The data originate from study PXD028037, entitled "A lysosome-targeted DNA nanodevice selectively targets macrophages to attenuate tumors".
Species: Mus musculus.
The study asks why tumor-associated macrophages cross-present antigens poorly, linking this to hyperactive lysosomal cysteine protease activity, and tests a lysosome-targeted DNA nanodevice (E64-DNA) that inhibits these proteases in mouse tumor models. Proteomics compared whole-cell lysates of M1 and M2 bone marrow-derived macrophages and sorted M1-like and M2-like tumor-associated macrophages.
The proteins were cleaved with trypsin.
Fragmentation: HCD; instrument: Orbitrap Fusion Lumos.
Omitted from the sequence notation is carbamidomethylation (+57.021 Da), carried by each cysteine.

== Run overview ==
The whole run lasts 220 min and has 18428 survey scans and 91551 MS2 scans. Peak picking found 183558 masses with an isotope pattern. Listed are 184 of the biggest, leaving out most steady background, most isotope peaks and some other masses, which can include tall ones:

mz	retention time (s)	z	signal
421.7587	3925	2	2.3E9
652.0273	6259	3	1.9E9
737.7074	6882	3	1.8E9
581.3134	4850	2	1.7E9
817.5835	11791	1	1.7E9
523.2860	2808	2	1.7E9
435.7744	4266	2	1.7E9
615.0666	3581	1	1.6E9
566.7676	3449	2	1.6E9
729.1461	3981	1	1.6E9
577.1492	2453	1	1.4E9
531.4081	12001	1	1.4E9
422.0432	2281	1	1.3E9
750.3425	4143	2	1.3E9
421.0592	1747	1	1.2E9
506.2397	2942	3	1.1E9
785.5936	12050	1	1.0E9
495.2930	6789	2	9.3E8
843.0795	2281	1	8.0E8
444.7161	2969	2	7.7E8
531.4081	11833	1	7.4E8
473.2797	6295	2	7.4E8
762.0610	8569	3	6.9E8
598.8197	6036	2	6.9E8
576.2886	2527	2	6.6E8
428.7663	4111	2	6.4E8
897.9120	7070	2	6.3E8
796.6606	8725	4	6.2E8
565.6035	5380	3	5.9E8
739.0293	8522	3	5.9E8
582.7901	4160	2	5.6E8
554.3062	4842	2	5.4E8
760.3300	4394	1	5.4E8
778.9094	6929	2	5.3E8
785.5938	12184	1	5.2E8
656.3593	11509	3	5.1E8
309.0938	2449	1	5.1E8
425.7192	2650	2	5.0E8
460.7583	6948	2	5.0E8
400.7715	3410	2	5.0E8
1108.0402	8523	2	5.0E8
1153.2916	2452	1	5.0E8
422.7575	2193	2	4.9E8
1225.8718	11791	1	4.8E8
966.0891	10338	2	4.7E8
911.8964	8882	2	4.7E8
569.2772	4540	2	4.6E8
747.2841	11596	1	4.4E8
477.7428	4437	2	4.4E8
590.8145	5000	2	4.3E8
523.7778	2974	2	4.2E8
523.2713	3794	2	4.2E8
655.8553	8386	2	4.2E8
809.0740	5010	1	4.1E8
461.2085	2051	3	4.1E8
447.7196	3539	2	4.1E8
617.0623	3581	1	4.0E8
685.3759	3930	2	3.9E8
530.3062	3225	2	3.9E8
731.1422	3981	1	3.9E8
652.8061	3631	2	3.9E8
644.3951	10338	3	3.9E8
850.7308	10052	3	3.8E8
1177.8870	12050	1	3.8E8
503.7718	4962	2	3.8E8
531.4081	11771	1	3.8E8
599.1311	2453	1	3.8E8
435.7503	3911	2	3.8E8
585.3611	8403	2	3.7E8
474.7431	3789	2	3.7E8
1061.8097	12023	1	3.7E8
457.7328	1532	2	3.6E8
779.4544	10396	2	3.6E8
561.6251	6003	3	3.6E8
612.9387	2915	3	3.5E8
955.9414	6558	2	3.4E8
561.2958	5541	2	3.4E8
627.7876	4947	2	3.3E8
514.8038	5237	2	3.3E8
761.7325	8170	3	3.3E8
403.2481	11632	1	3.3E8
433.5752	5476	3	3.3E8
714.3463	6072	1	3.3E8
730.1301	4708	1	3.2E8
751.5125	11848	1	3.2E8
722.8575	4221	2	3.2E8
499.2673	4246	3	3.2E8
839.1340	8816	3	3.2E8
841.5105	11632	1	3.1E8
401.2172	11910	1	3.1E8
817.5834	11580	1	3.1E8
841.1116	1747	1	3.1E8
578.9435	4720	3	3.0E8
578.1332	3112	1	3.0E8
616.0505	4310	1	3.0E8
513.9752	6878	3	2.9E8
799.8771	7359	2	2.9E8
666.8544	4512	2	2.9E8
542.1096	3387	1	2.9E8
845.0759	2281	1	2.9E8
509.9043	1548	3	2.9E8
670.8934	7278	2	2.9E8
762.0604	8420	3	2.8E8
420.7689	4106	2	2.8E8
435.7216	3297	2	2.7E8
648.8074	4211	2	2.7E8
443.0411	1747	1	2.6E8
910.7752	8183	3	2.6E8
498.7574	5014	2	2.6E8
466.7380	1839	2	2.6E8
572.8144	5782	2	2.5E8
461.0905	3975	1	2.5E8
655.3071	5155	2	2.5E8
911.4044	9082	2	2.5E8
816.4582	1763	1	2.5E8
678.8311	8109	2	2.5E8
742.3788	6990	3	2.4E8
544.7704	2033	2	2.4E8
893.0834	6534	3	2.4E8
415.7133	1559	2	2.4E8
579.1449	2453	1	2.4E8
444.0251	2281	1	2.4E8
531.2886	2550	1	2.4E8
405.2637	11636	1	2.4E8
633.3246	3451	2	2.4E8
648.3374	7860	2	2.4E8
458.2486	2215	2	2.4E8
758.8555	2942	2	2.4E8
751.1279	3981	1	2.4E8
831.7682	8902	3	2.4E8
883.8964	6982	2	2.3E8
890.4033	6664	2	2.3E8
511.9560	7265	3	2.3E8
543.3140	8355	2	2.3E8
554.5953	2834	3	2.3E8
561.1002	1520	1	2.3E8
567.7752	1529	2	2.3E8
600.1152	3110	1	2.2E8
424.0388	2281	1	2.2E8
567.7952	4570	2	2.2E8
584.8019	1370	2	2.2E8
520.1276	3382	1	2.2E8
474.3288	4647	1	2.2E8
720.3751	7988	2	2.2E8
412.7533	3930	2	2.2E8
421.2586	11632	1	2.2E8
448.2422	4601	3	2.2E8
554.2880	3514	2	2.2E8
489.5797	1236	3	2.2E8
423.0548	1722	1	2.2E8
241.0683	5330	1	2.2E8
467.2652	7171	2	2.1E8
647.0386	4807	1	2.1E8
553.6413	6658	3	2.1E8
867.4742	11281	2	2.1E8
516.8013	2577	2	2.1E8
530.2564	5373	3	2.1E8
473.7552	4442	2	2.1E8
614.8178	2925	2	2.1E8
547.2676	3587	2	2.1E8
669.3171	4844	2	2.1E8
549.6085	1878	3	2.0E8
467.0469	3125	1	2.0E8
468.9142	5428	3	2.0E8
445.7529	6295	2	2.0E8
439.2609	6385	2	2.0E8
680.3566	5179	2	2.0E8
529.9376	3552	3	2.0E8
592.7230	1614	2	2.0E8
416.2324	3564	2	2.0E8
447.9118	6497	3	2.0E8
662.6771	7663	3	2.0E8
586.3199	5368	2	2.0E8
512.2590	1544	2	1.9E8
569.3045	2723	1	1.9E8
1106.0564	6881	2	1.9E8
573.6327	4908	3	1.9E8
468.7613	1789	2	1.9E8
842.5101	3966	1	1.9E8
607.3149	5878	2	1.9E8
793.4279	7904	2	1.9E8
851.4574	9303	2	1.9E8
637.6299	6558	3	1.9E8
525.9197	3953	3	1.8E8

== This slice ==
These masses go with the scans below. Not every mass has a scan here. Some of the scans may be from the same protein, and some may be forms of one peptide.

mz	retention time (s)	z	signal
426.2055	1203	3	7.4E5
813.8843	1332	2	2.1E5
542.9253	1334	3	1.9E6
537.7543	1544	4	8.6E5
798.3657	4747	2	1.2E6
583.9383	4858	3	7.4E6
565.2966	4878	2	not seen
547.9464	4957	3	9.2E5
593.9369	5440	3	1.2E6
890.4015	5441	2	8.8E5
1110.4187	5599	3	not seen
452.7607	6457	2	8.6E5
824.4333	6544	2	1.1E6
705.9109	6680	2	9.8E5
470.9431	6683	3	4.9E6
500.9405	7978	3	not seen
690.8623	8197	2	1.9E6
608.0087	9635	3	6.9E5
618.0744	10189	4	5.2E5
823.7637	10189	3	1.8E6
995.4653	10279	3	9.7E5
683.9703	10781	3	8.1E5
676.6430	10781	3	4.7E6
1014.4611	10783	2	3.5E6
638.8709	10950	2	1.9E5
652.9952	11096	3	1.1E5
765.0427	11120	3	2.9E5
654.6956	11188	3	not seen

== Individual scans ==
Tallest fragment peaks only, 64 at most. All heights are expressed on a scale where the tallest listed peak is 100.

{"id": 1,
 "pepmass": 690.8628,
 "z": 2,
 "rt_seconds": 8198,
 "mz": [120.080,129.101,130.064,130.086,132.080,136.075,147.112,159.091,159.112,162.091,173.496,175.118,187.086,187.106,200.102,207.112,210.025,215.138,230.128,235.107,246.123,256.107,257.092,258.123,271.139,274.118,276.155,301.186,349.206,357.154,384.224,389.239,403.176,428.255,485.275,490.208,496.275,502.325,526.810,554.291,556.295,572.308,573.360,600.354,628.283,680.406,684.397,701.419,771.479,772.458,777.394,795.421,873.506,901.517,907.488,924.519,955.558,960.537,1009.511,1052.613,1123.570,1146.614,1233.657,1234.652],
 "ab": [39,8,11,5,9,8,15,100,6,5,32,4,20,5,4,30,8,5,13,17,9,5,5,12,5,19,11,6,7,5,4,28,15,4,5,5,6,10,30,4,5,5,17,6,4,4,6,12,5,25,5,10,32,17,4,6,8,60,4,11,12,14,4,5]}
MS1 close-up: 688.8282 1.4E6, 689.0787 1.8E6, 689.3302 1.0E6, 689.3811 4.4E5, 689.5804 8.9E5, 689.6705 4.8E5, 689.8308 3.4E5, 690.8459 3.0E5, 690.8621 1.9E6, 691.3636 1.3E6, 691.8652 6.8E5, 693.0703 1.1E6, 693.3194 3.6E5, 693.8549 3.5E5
What it could be:
1. FSWSTAQAILEK [confident, 99%]
Source protein: Ribonuclease H2 subunit A (Rnaseh2a, Q9CWY8)
Explained peaks:
147.112  y1
276.155  y2
389.239  y3
502.325  y4
573.360  y5
701.419  y6
772.458  y7
873.506  y8
960.537  y9
1146.614  y10
1233.657  y11
235.107  b2
129.101  y1-H2O
130.086  y1-NH3
684.397  y6-NH3
428.255  y8-H2O(2+)
403.176  b3-H2O
490.208  b4-H2O
207.112  a2
200.102  internal AQ
246.123  internal SW-CO
256.107  internal SW-H2O
271.139  internal AQA
274.118  internal SW
384.224  internal AQAI
120.080  F immonium
159.091  W immonium
1234.652  y11 isotope

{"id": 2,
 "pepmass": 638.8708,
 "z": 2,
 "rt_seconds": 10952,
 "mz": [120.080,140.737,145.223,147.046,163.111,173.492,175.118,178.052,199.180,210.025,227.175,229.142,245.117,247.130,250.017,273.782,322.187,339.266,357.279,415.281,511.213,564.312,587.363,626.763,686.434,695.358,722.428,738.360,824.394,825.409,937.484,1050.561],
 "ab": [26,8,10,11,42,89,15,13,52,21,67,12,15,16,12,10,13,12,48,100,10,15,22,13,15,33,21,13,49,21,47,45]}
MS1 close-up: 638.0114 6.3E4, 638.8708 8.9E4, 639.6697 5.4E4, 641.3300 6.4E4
What it could be:
1. LLLLEMIEFR [confident, 99%]
Source protein: MIF4G domain-containing protein (Mif4gd, Q3UBZ5)
Explained peaks:
175.118  y1
322.187  y2
564.312  y4
695.358  y5
824.394  y6
937.484  y7
1050.561  y8
227.175  b2
199.180  a2
120.080  F immonium

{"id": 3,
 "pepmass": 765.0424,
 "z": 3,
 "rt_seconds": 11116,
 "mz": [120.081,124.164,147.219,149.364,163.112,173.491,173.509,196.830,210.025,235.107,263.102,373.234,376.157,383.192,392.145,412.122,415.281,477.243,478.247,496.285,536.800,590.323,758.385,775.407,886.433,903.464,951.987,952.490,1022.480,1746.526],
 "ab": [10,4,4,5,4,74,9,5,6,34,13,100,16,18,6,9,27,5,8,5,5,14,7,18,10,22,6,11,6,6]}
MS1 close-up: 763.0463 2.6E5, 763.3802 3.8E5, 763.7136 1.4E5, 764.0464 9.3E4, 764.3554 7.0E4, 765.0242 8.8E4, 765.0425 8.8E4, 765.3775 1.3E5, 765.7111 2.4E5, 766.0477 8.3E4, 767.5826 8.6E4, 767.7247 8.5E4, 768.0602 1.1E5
What it could be:
1. DFEPGIDIFENIQNAINTSR [fairly confident, 90%]
Source protein: Toll-like receptor 13 (Tlr13, Q6R5N8)
Explained peaks:
477.243  y4
590.323  y5
775.407  y7
903.464  y8
263.102  b2
392.145  b3
758.385  y7-NH3
886.433  y8-NH3
235.107  a2
383.192  internal PGID
120.081  F immonium

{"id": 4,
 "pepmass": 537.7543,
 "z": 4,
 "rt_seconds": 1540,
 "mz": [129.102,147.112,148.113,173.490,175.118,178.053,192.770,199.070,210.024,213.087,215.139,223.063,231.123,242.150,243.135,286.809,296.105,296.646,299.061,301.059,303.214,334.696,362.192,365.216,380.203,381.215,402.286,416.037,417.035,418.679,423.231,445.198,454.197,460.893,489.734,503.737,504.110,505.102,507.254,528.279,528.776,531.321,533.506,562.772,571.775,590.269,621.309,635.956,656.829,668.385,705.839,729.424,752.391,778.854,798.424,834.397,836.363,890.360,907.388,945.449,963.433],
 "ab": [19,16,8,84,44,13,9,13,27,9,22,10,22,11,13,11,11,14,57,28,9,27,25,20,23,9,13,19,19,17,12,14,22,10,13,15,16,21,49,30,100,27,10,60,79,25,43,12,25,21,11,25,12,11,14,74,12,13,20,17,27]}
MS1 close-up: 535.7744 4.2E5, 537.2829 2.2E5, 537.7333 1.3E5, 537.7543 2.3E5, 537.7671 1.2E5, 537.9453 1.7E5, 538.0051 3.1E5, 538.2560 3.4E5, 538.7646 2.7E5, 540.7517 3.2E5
What it could be:
1. NKHPDEDAVESEEHEVKR [confident, 99%]
Source protein: Serine/threonine-protein phosphatase 4 regulatory subunit 2 (Ppp4r2, Q0VGB7)
Explained peaks:
175.118  y1
303.214  y2
402.286  y3
531.321  y4
668.385  y5
334.696  y5(2+)
507.254  y8(2+)
571.775  y9(2+)
621.309  y10(2+)
656.829  y11(2+)
778.854  y13(2+)
590.269  y15(3+)
635.956  y16(3+)
380.203  b3
296.646  b5(2+)
836.363  b7
418.679  b7(2+)
907.388  b8
454.197  b8(2+)
503.737  b9(2+)
562.772  y9-H2O(2+)
705.839  y12-NH3(2+)
362.192  b3-H2O
890.360  b8-NH3
445.198  b8-H2O(2+)
533.506  precursor-NH3(4+)
213.087  internal PD

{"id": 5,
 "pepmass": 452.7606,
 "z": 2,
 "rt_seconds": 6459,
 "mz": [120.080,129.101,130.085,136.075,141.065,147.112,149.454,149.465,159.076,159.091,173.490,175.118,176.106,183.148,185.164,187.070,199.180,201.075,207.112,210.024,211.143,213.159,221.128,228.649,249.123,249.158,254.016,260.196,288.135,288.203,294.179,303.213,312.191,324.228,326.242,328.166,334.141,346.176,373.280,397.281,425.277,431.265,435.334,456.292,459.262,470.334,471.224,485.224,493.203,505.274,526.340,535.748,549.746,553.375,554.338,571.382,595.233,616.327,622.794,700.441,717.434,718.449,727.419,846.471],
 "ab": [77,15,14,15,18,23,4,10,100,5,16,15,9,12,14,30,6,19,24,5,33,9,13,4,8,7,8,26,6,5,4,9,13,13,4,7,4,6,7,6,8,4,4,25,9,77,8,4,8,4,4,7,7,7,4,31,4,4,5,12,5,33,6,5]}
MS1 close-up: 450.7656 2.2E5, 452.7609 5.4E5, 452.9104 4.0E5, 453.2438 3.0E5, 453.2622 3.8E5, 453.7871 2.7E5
What it could be:
1. DAFTPLIK [confident, 99%]
Source protein: Toll-like receptor 13 (Tlr13, Q6R5N8)
Explained peaks:
147.112  y1
260.196  y2
373.280  y3
470.334  y4
571.382  y5
718.449  y6
187.070  b2
334.141  b3
129.101  y1-H2O
130.085  y1-NH3
553.375  y5-H2O
700.441  y6-H2O
159.076  a2
183.148  internal PL-CO
211.143  internal PL
221.128  internal FT-CO
249.123  internal FT
294.179  internal TPL-H2O
312.191  internal TPL
324.228  internal PLI
328.166  internal FTP-H2O
346.176  internal FTP
425.277  internal TPLI
459.262  internal FTPL
120.080  F immonium

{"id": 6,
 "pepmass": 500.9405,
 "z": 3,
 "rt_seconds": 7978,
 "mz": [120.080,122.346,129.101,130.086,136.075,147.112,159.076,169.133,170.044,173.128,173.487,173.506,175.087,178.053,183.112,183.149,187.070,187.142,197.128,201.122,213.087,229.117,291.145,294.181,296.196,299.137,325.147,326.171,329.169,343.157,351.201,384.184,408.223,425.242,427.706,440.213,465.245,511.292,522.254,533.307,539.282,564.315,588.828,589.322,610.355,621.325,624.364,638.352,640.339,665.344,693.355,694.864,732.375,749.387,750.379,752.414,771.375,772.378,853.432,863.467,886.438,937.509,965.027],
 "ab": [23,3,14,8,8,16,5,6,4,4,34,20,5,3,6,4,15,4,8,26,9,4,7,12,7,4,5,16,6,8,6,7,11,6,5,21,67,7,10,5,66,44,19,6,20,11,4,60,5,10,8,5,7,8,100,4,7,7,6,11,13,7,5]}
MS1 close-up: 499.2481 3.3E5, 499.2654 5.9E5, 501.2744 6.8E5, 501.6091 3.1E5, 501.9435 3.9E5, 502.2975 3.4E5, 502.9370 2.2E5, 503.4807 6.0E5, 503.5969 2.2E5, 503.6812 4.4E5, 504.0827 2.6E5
What it could be:
1. VPVENVLGEVGGGFK [confident, 99%]
Source protein: Complex I assembly factor ACAD9, mitochondrial (Acad9, Q8JZN5)
Explained peaks:
147.112  y1
294.181  y2
351.201  y3
408.223  y4
465.245  y5
564.315  y6
693.355  y7
750.379  y8
863.467  y9
197.128  b2
296.196  b3
425.242  b4
539.282  b5
638.352  b6
937.509  b9
129.101  y1-H2O
130.086  y1-NH3
732.375  y8-H2O
522.254  b5-NH3
621.325  b6-NH3
169.133  a2
610.355  a6
159.076  internal GE-CO
187.070  internal GE
201.122  internal VE-CO
229.117  internal VE
326.171  internal PVE
440.213  internal PVEN
120.080  F immonium

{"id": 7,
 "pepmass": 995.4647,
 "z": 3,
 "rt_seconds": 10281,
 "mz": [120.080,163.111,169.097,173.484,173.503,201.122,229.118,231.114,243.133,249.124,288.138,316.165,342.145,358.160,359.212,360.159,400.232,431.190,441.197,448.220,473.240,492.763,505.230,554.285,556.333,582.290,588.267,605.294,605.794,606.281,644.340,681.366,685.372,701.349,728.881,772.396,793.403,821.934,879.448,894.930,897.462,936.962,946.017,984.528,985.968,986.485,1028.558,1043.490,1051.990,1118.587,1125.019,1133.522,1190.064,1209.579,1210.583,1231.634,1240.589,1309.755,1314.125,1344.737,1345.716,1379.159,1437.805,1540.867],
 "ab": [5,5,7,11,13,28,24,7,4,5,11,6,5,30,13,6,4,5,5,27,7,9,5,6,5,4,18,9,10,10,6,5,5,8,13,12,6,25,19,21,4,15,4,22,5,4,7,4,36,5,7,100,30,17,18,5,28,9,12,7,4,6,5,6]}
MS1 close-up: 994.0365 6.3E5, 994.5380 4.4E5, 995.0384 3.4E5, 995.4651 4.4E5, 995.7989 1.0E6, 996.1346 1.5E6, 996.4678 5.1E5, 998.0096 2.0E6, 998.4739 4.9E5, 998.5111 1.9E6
What it could be:
1. DLEFTIYDDDDVSPFLDGLEERPQR [confident, 99%]
Source protein: Proteasome subunit alpha type-1 (Psma1, Q9R1P4)
Explained peaks:
400.232  y3
556.333  y4
685.372  y5
984.528  y8
492.763  y8(2+)
728.881  y12(2+)
772.396  y13(2+)
821.934  y14(2+)
879.448  y15(2+)
936.962  y16(2+)
1051.990  y18(2+)
1133.522  y19(2+)
1190.064  y20(2+)
1240.589  y21(2+)
1314.125  y22(2+)
229.118  b2
358.160  b3
505.230  b4
606.281  b5
985.968  y17-NH3(2+)
1125.019  y19-NH3(2+)
588.267  b5-H2O
701.349  b6-H2O
201.122  a2
231.114  internal FT-H2O
243.133  internal LE
249.124  internal FT
473.240  internal PFLD
120.080  F immonium

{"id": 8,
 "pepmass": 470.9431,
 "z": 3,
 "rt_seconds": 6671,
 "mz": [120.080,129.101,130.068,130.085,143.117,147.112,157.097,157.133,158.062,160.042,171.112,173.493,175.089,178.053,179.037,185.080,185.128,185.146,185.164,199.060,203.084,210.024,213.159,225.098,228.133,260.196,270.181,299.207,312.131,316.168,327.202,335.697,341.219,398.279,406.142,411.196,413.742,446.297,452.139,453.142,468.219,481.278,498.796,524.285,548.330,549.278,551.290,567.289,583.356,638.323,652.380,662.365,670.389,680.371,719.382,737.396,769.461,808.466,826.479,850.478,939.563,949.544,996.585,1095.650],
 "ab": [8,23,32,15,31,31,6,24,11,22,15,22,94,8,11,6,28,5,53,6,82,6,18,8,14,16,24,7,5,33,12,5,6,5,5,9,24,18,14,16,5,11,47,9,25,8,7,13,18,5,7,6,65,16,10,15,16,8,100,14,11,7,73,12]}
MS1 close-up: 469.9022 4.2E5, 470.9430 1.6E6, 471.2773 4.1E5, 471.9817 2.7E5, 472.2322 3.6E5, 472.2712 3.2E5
What it could be:
1. MALVGLGVSHSVLK [confident, 99%]
Source protein: Cytochrome b-c1 complex subunit 2, mitochondrial (Uqcrc2, Q9DB77)
Explained peaks:
147.112  y1
260.196  y2
446.297  y4
583.356  y5
670.389  y6
335.697  y6(2+)
769.461  y7
826.479  y8
413.742  y8(2+)
939.563  y9
996.585  y10
498.796  y10(2+)
1095.650  y11
548.330  y11(2+)
203.084  b2
316.168  b3
129.101  y1-H2O
130.085  y1-NH3
652.380  y6-H2O
808.466  y8-H2O
175.089  a2
143.117  internal GL-CO
157.097  internal VG
157.133  internal AL-CO
171.112  internal GL
185.128  internal AL
185.164  internal LV-CO
213.159  internal LV
225.098  internal SH
228.133  internal GLG
270.181  internal LVG
312.131  internal SHS
327.202  internal VGLG
341.219  internal ALVG
411.196  internal VSHS

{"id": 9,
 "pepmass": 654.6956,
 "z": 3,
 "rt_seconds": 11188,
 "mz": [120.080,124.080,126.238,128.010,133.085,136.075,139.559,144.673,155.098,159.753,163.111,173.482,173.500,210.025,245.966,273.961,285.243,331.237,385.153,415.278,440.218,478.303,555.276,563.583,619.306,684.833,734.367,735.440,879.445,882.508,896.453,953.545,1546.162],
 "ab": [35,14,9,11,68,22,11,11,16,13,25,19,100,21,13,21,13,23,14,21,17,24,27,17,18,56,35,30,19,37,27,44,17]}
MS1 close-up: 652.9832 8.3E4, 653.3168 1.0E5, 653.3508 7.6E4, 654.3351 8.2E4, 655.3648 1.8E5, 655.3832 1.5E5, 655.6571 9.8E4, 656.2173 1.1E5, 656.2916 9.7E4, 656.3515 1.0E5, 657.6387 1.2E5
What it could be:
1. NPITELNNLAFSGLFALK [fairly confident, 90%]
Source protein: Toll-like receptor 13 (Tlr13, Q6R5N8)
Explained peaks:
331.237  y3
478.303  y4
735.440  y7
882.508  y8
953.545  y9
555.276  b5
896.453  b8
120.080  F immonium

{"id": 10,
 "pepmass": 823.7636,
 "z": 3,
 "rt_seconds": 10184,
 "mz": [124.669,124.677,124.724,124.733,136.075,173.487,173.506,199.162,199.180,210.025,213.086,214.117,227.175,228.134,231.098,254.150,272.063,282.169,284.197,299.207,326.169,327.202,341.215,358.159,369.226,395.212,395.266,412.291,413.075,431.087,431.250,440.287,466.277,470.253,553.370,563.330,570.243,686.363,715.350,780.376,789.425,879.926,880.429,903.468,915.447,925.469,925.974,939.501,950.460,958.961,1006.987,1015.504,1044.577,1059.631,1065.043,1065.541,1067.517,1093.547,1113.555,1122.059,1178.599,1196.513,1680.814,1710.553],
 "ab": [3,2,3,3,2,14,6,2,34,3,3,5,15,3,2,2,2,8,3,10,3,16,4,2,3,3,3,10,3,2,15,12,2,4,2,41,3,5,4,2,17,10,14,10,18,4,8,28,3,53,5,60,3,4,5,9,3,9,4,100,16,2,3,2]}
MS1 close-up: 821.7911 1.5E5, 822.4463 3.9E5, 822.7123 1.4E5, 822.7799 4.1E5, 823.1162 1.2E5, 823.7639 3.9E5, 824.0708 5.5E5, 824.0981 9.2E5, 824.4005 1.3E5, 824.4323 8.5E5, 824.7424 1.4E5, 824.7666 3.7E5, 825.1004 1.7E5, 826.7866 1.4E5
What it could be:
1. ILGGVISAISEAAAQYNPEPPPPR, carrying a sodium ion in place of a proton (+21.982 Da) at an undetermined site [fairly confident, 90%]
Source protein: Calpain small subunit 1 (Capns1, O88456)
Explained peaks:
369.226  y3
466.277  y4
563.330  y5
282.169  y5(2+)
789.425  y7
395.212  y7(2+)
903.468  y8
879.926  y16(2+)
915.447  y17(2+)
958.961  y18(2+)
1015.504  y19(2+)
1065.043  y20(2+)
1093.547  y21(2+)
1122.059  y22(2+)
1178.599  y23(2+)
227.175  b2
284.197  b3
341.215  b4
440.287  b5
553.370  b6
1006.987  y19-NH3(2+)
1044.577  b11-H2O
199.180  a2
412.291  a5
214.117  internal GGV
228.134  internal LGG
327.202  internal LGGV
136.075  Y immonium
880.429  y16(2+) isotope
1065.541  y20(2+) isotope

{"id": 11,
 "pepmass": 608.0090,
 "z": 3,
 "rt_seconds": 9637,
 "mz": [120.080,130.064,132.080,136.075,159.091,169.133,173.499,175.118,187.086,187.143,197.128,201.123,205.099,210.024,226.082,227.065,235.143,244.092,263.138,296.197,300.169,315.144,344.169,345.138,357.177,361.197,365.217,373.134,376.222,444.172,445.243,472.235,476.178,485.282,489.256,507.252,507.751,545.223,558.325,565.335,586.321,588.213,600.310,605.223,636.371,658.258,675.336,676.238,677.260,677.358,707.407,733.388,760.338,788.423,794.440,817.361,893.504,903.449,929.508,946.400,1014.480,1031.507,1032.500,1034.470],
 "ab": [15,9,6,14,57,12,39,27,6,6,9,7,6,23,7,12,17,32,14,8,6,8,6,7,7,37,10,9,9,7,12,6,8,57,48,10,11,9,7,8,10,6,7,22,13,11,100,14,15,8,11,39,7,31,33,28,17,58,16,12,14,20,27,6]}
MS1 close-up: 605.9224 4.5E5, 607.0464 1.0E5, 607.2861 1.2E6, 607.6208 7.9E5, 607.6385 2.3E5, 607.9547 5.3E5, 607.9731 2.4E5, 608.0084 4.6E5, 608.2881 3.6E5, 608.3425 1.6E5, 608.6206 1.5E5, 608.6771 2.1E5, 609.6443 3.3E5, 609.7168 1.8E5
What it could be:
1. AKADSLFPVVSAASIFAK [fairly confident, 90%]
Source protein: Ribonuclease H2 subunit A (Rnaseh2a, Q9CWY8)
Explained peaks:
365.217  y3
565.335  y5
636.371  y6
707.407  y7
794.440  y8
893.504  y9
586.321  b6
733.388  b7
929.508  b9
201.123  y2-NH3
558.325  a6
120.080  F immonium
Probably mixed in: MTDQEAIQDLWQWR (3+), giving y1 175.118, y2 361.197, b4 476.178, y3 489.256, b5 605.223, y4 675.336, y5 788.423, y6 903.449, y7 1031.507

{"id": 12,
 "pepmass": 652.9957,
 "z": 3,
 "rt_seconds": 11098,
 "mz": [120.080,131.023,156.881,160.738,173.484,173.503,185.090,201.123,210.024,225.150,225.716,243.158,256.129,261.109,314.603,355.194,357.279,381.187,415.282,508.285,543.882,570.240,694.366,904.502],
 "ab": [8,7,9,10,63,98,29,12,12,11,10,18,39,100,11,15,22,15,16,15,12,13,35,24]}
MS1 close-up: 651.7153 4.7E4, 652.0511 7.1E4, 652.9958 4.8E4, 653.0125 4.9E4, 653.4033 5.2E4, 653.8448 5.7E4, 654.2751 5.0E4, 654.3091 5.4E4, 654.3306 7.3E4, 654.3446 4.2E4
What it could be:
1. [Acetyl]-AAAVEPEVEDPLWSFVR [fairly confident, 90%]
Source protein: Protein N-lysine methyltransferase METTL21D (Vcpkmt, Q8C436)
Explained peaks:
508.285  y4
694.366  y5
904.502  y7
185.090  b2
256.129  b3
355.194  b4
570.240  internal PEVED
120.080  F immonium

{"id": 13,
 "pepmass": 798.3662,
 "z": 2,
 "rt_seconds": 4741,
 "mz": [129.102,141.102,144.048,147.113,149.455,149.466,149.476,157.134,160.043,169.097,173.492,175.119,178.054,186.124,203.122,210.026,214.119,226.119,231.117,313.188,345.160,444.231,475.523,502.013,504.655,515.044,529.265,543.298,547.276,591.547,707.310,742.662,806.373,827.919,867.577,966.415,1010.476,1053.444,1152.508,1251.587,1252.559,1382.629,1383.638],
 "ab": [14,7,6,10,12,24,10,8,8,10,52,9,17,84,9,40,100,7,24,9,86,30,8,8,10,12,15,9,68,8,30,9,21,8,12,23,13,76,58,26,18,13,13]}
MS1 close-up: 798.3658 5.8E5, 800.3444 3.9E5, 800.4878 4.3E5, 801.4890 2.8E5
What it could be:
1. NVMVVSCVCPSSEK [confident, 99%]
Source protein: Serine/threonine-protein phosphatase 4 regulatory subunit 2 (Ppp4r2, Q0VGB7)
Explained peaks:
147.113  y1
547.276  y5
707.310  y6
806.373  y7
966.415  y8
1053.444  y9
1152.508  y10
1251.587  y11
1382.629  y12
214.119  b2
345.160  b3
444.231  b4
543.298  b5
129.102  y1-H2O
529.265  y5-H2O
186.124  a2
203.122  internal VM-CO
231.117  internal VM
1383.638  y12 isotope

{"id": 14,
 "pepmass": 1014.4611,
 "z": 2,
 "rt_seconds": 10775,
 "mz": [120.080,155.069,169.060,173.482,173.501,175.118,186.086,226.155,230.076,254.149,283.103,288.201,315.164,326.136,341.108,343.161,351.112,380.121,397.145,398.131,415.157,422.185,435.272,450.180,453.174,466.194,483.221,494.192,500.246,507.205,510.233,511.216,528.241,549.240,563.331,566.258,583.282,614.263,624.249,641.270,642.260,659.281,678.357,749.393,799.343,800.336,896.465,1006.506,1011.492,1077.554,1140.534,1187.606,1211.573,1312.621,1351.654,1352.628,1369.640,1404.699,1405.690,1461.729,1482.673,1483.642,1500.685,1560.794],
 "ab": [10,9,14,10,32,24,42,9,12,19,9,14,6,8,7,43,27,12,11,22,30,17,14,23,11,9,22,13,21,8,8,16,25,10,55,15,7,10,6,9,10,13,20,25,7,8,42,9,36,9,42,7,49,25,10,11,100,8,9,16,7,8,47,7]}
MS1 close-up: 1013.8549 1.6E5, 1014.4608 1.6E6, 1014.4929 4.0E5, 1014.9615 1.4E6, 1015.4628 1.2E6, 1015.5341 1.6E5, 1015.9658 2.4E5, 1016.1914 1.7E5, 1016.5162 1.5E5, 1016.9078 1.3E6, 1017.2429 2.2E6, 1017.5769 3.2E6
What it could be:
1. GQNDLMGTAEDFADQFLR [confident, 99%]
Source protein: Surfeit locus protein 4 (Surf4, Q64310)
Explained peaks:
175.118  y1
288.201  y2
435.272  y3
563.331  y4
678.357  y5
749.393  y6
896.465  y7
1011.492  y8
1140.534  y9
1211.573  y10
1312.621  y11
1369.640  y12
1500.685  y13
186.086  b2
415.157  b4
528.241  b5
659.281  b6
1352.628  y12-NH3
1482.673  y13-H2O
1483.642  y13-NH3
169.060  b2-NH3
283.103  b3-NH3
397.145  b4-H2O
398.131  b4-NH3
510.233  b5-H2O
511.216  b5-NH3
641.270  b6-H2O
642.260  b6-NH3
799.343  b8-H2O
500.246  a5
230.076  internal ND
343.161  internal NDL
120.080  F immonium

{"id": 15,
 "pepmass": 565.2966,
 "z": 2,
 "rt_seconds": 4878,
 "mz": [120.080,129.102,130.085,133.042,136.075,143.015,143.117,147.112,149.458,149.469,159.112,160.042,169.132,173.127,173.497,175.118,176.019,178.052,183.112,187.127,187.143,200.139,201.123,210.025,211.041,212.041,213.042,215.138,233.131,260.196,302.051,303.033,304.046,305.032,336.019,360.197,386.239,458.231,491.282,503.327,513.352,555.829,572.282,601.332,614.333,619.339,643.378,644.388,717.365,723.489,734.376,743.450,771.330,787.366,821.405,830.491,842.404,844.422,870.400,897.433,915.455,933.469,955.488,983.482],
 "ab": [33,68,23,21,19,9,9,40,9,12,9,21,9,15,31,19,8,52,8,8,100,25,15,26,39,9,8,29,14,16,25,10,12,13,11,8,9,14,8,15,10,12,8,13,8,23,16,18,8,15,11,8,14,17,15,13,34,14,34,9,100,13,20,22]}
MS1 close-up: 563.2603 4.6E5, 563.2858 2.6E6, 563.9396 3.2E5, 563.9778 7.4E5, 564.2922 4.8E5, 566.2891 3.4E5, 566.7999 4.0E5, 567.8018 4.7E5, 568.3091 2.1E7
What it could be:
1. QGVEGDINGLK [tentative, 40%]
Source protein: Keratin, type I cytoskeletal 9 (Krt9, Q6RHW0) (or a close relative), a common contaminant, if the peptide is right
Explained peaks:
147.112  y1
260.196  y2
870.400  b9
983.482  b10
129.102  y1-H2O
130.085  y1-NH3
842.404  a9
955.488  a10

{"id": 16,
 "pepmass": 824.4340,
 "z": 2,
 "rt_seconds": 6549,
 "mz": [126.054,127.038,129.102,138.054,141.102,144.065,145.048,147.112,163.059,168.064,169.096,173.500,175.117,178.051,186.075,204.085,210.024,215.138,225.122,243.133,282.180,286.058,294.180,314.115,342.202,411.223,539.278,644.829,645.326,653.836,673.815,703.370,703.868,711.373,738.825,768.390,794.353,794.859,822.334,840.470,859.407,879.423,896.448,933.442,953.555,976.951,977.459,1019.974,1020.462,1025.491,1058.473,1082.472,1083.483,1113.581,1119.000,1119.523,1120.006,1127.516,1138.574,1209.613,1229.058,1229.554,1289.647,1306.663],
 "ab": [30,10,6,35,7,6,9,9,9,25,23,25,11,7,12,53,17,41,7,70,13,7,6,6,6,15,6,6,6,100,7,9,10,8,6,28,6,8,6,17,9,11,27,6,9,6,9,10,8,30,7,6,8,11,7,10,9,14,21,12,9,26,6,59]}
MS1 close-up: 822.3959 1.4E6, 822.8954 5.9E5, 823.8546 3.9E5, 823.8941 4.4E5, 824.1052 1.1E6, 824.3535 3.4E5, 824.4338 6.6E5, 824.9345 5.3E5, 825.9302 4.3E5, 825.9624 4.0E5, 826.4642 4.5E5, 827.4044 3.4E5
What it could be:
1. ELVPALEQGSQTTFK [confident, 99%]
Source protein: Toll-like receptor 13 (Tlr13, Q6R5N8)
Explained peaks:
147.112  y1
294.180  y2
711.373  y6
768.390  y7
896.448  y8
1025.491  y9
1138.574  y10
1209.613  y11
1306.663  y12
653.836  y12(2+)
703.370  y13(2+)
243.133  b2
342.202  b3
129.102  y1-H2O
879.423  y8-NH3
1289.647  y12-NH3
644.829  y12-H2O(2+)
645.326  y12-NH3(2+)
225.122  b2-H2O
215.138  a2
141.102  internal PA-CO
169.096  internal PA
282.180  internal PAL
411.223  internal PALE
703.868  y13(2+) isotope

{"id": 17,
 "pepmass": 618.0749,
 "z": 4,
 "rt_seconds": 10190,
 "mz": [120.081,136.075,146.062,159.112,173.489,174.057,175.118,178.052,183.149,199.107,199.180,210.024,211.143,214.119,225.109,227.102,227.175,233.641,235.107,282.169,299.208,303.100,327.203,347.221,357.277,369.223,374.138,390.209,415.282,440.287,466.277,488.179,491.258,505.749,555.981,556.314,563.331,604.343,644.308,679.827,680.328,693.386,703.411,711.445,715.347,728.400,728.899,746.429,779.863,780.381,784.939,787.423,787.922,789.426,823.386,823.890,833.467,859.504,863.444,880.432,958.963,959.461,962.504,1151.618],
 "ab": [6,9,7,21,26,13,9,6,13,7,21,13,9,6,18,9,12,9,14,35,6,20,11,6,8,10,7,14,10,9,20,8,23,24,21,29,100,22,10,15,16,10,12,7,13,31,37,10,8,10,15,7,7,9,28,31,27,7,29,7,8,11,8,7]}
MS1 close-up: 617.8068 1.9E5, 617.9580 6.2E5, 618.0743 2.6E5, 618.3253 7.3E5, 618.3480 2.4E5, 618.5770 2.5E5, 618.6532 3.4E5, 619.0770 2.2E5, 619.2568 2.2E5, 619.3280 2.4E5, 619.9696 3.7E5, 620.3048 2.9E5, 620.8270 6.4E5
Same neutral mass as scan 10, at another charge and at about the same time. A modification may sit on another residue here, which would move the fragments between the two sites. Recurring here: scan 10's b2, b5, y3, y4, y5, y5(2+) and y18(2+).
What it could be:
1. ILGGVISAISEAAAQYNPEPPPPR + a sodium ion in place of a proton (+21.982 Da) (site open) [fairly confident, 90%]
Source protein: Calpain small subunit 1 (Capns1, O88456)
Explained peaks:
175.118  y1
369.223  y3
466.277  y4
233.641  y4(2+)
563.331  y5
282.169  y5(2+)
644.308  y11(2+)
679.827  y12(2+)
715.347  y13(2+)
779.863  y14(2+)
823.386  y15(2+)
958.963  y18(2+)
227.175  b2
440.287  b5
711.445  b8
199.180  a2
214.119  internal GGV
327.203  internal LGGV
136.075  Y immonium
680.328  y12(2+) isotope
823.890  y15(2+) isotope
959.461  y18(2+) isotope

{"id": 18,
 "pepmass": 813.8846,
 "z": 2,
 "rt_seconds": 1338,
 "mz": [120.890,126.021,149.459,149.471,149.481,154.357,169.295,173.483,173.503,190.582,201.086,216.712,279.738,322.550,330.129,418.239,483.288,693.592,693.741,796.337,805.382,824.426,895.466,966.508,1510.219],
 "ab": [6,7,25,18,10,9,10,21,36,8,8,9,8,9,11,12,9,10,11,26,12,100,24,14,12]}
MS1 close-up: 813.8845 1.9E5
What it could be:
1. AEETETAAPPPDKDR [fairly confident, 90%]
Source protein: Serine/threonine-protein phosphatase 4 regulatory subunit 2 (Ppp4r2, Q0VGB7)
Explained peaks:
418.239  y3
824.426  y7
895.466  y8
966.508  y9
201.086  b2
330.129  b3
805.382  precursor-NH3(2+)

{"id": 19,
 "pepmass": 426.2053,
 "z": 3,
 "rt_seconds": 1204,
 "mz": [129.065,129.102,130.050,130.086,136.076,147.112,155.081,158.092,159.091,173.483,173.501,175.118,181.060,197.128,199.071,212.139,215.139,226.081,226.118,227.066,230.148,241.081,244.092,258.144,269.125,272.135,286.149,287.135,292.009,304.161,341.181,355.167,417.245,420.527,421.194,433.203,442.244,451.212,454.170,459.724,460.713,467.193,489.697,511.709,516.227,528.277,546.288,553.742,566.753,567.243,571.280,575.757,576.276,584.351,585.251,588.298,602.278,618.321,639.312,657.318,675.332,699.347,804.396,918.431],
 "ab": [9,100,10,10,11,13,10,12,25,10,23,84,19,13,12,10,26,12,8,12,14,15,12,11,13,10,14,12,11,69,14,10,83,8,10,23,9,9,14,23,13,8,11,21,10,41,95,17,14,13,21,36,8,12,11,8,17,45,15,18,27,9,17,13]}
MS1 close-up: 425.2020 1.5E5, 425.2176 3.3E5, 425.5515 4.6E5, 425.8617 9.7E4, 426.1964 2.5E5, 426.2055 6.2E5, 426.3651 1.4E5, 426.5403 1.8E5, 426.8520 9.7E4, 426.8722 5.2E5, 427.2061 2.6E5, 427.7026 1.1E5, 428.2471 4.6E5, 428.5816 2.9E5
What it could be:
1. TKENEEELER [confident, 98%]
Source protein: Phosphatidylinositol 4-kinase alpha (Pi4ka, E9Q3L2)
Explained peaks:
175.118  y1
304.161  y2
417.245  y3
546.288  y4
675.332  y5
230.148  b2
602.278  b5
158.092  y1-NH3
286.149  y2-H2O
287.135  y2-NH3
528.277  y4-H2O
657.318  y5-H2O
212.139  b2-H2O
341.181  b3-H2O
585.251  b5-NH3
420.527  precursor-NH3(3+)
226.081  internal EN-H2O
244.092  internal EN
258.144  internal KE

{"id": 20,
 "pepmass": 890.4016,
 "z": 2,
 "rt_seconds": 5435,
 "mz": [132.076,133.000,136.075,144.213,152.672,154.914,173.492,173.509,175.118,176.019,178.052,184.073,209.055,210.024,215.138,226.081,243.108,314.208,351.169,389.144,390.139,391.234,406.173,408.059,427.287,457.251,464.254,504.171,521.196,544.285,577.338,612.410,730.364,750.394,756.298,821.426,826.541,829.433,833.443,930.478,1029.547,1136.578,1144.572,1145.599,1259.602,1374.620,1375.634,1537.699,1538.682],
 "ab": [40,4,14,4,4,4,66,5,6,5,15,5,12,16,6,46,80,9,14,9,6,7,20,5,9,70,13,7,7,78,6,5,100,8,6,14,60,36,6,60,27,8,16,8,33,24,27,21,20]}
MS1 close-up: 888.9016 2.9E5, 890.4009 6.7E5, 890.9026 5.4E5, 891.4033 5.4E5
What it could be:
1. NQYDN[Deamidated]DVTVWSPQGR [confident, 99%]
Source protein: Proteasome subunit alpha type-1 (Psma1, Q9R1P4)
Explained peaks:
175.118  y1
457.251  y4
544.285  y5
730.364  y6
829.433  y7
930.478  y8
1029.547  y9
1144.572  y10
1259.602  y11
1374.620  y12
1537.699  y13
243.108  b2
406.173  b3
521.196  b4
226.081  b2-NH3
389.144  b3-NH3
504.171  b4-NH3
136.075  Y immonium
1375.634  y12 isotope

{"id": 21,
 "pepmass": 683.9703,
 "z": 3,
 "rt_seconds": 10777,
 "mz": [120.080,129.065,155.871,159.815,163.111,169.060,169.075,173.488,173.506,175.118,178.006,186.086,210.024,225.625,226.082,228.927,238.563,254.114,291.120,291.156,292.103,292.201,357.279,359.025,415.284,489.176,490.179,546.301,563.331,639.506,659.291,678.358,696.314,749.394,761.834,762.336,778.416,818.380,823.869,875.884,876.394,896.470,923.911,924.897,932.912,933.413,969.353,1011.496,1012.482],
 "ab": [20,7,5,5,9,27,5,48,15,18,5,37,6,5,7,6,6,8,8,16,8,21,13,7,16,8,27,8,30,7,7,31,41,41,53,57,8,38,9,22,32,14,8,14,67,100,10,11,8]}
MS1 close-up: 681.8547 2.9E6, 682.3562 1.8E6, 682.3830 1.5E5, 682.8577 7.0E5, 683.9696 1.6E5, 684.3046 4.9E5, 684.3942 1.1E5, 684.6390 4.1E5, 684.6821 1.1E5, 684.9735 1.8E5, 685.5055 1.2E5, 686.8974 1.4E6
Compared with scan 14, the neutral mass is about 21.98 Da heavier. Shared peaks include that scan's b2, b6, y1, y4, y5, y6, y7 and y8.
What it could be:
1. GQNDLMGTAEDFADQFLR with a sodium ion in place of a proton (+21.982 Da); the site is not settled [fairly confident, 90%]
Source protein: Surfeit locus protein 4 (Surf4, Q64310)
Explained peaks:
175.118  y1
563.331  y4
678.358  y5
749.394  y6
896.470  y7
1011.496  y8
696.314  y12(2+)
761.834  y13(2+)
818.380  y14(2+)
875.884  y15(2+)
932.912  y16(2+)
186.086  b2
659.291  b6
546.301  y4-NH3
923.911  y16-H2O(2+)
169.060  b2-NH3
120.080  F immonium
762.336  y13(2+) isotope
933.413  y16(2+) isotope

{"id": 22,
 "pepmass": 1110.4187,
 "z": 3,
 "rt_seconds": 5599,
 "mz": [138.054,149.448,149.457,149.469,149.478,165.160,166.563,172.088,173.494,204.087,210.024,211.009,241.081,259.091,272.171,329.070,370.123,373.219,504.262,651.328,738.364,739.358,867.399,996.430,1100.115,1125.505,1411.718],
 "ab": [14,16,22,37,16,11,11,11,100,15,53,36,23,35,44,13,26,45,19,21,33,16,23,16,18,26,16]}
What it could be:
1. QHCTEEEEEEEEEEEEEEEESFMTPR [fairly confident, 90%]
Source protein: Serine/threonine-protein phosphatase 4 regulatory subunit 2 (Ppp4r2, Q0VGB7)
Explained peaks:
272.171  y2
373.219  y3
504.262  y4
651.328  y5
738.364  y6
867.399  y7
996.430  y8
1125.505  y9

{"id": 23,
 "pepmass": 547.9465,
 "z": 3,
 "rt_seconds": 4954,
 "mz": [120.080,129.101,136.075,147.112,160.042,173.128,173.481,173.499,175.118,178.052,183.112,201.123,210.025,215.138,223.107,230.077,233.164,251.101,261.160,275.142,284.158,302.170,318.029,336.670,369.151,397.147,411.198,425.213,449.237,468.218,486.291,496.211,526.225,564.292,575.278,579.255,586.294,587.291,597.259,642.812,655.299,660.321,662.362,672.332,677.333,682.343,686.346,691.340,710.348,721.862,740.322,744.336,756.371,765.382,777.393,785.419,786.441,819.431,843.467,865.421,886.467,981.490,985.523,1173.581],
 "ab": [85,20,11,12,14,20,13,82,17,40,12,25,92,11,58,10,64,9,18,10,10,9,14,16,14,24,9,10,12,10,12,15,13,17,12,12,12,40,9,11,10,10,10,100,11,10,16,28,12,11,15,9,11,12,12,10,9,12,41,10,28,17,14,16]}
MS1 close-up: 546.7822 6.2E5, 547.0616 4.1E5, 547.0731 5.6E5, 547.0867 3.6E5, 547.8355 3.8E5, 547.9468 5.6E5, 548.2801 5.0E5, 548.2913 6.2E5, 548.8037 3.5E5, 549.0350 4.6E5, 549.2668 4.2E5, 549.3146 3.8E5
What it could be: none found

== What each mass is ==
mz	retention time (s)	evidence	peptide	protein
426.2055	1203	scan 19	TKENEEELER	Pi4ka
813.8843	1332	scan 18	AEETETAAPPPDKDR	Ppp4r2
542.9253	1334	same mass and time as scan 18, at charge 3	AEETETAAPPPDKDR	Ppp4r2
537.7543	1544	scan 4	NKHPDEDAVESEEHEVKR	Ppp4r2
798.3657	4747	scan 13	NVMVVSCVCPSSEK	Ppp4r2
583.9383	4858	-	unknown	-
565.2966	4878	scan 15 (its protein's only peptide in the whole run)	QGVEGDINGLK (only a guess)	Krt9 (or a close relative), a contaminant, if the peptide is right (rests on one peptide)
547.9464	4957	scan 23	unknown	-
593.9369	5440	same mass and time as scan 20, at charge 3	NQYDN[Deamidated]DVTVWSPQGR	Psma1
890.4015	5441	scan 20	NQYDN[Deamidated]DVTVWSPQGR	Psma1
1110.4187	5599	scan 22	QHCTEEEEEEEEEEEEEEEESFMTPR	Ppp4r2
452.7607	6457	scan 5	DAFTPLIK	Tlr13
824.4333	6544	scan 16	ELVPALEQGSQTTFK	Tlr13
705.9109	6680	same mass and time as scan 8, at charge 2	MALVGLGVSHSVLK	Uqcrc2
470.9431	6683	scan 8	MALVGLGVSHSVLK	Uqcrc2
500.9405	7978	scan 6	VPVENVLGEVGGGFK	Acad9
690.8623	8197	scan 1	FSWSTAQAILEK	Rnaseh2a
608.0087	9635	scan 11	AKADSLFPVVSAASIFAK	Rnaseh2a
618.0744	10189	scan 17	ILGGVISAISEAAAQYNPEPPPPR with a sodium ion in place of a proton (+21.982 Da) (unlocalised)	Capns1
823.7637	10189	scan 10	ILGGVISAISEAAAQYNPEPPPPR plus a sodium ion in place of a proton (+21.982 Da), site not determined	Capns1
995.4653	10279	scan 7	DLEFTIYDDDDVSPFLDGLEERPQR	Psma1
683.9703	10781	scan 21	GQNDLMGTAEDFADQFLR plus a sodium ion in place of a proton (+21.982 Da), site not determined	Surf4
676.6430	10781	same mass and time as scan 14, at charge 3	GQNDLMGTAEDFADQFLR	Surf4
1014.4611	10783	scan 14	GQNDLMGTAEDFADQFLR	Surf4
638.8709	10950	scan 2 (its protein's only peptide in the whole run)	LLLLEMIEFR	Mif4gd (rests on one peptide)
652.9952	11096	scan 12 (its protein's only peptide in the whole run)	[Acetyl]-AAAVEPEVEDPLWSFVR	Vcpkmt (rests on one peptide)
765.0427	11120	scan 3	DFEPGIDIFENIQNAINTSR	Tlr13
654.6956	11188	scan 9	NPITELNNLAFSGLFALK	Tlr13

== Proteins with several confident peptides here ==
- Scans 1 and 11: 2 peptides of Ribonuclease H2 subunit A (Rnaseh2a, Q9CWY8). These scans cover residues 167-184 and 237-248 of its 301 residues.
- Scans 3, 5, 9 and 16: 4 peptides of Toll-like receptor 13 (Tlr13, Q6R5N8). These scans cover residues 192-199, 454-471, 851-865 and 872-891 of its 991 residues.
- Scans 4, 13, 18 and 22: 4 peptides of Serine/threonine-protein phosphatase 4 regulatory subunit 2 (Ppp4r2, Q0VGB7). These scans cover residues 128-141, 230-247, 273-287 and 293-318 of its 417 residues.
- Scans 7 and 20: 2 peptides of Proteasome subunit alpha type-1 (Psma1, Q9R1P4). These scans cover residues 4-18 and 218-242 of its 263 residues.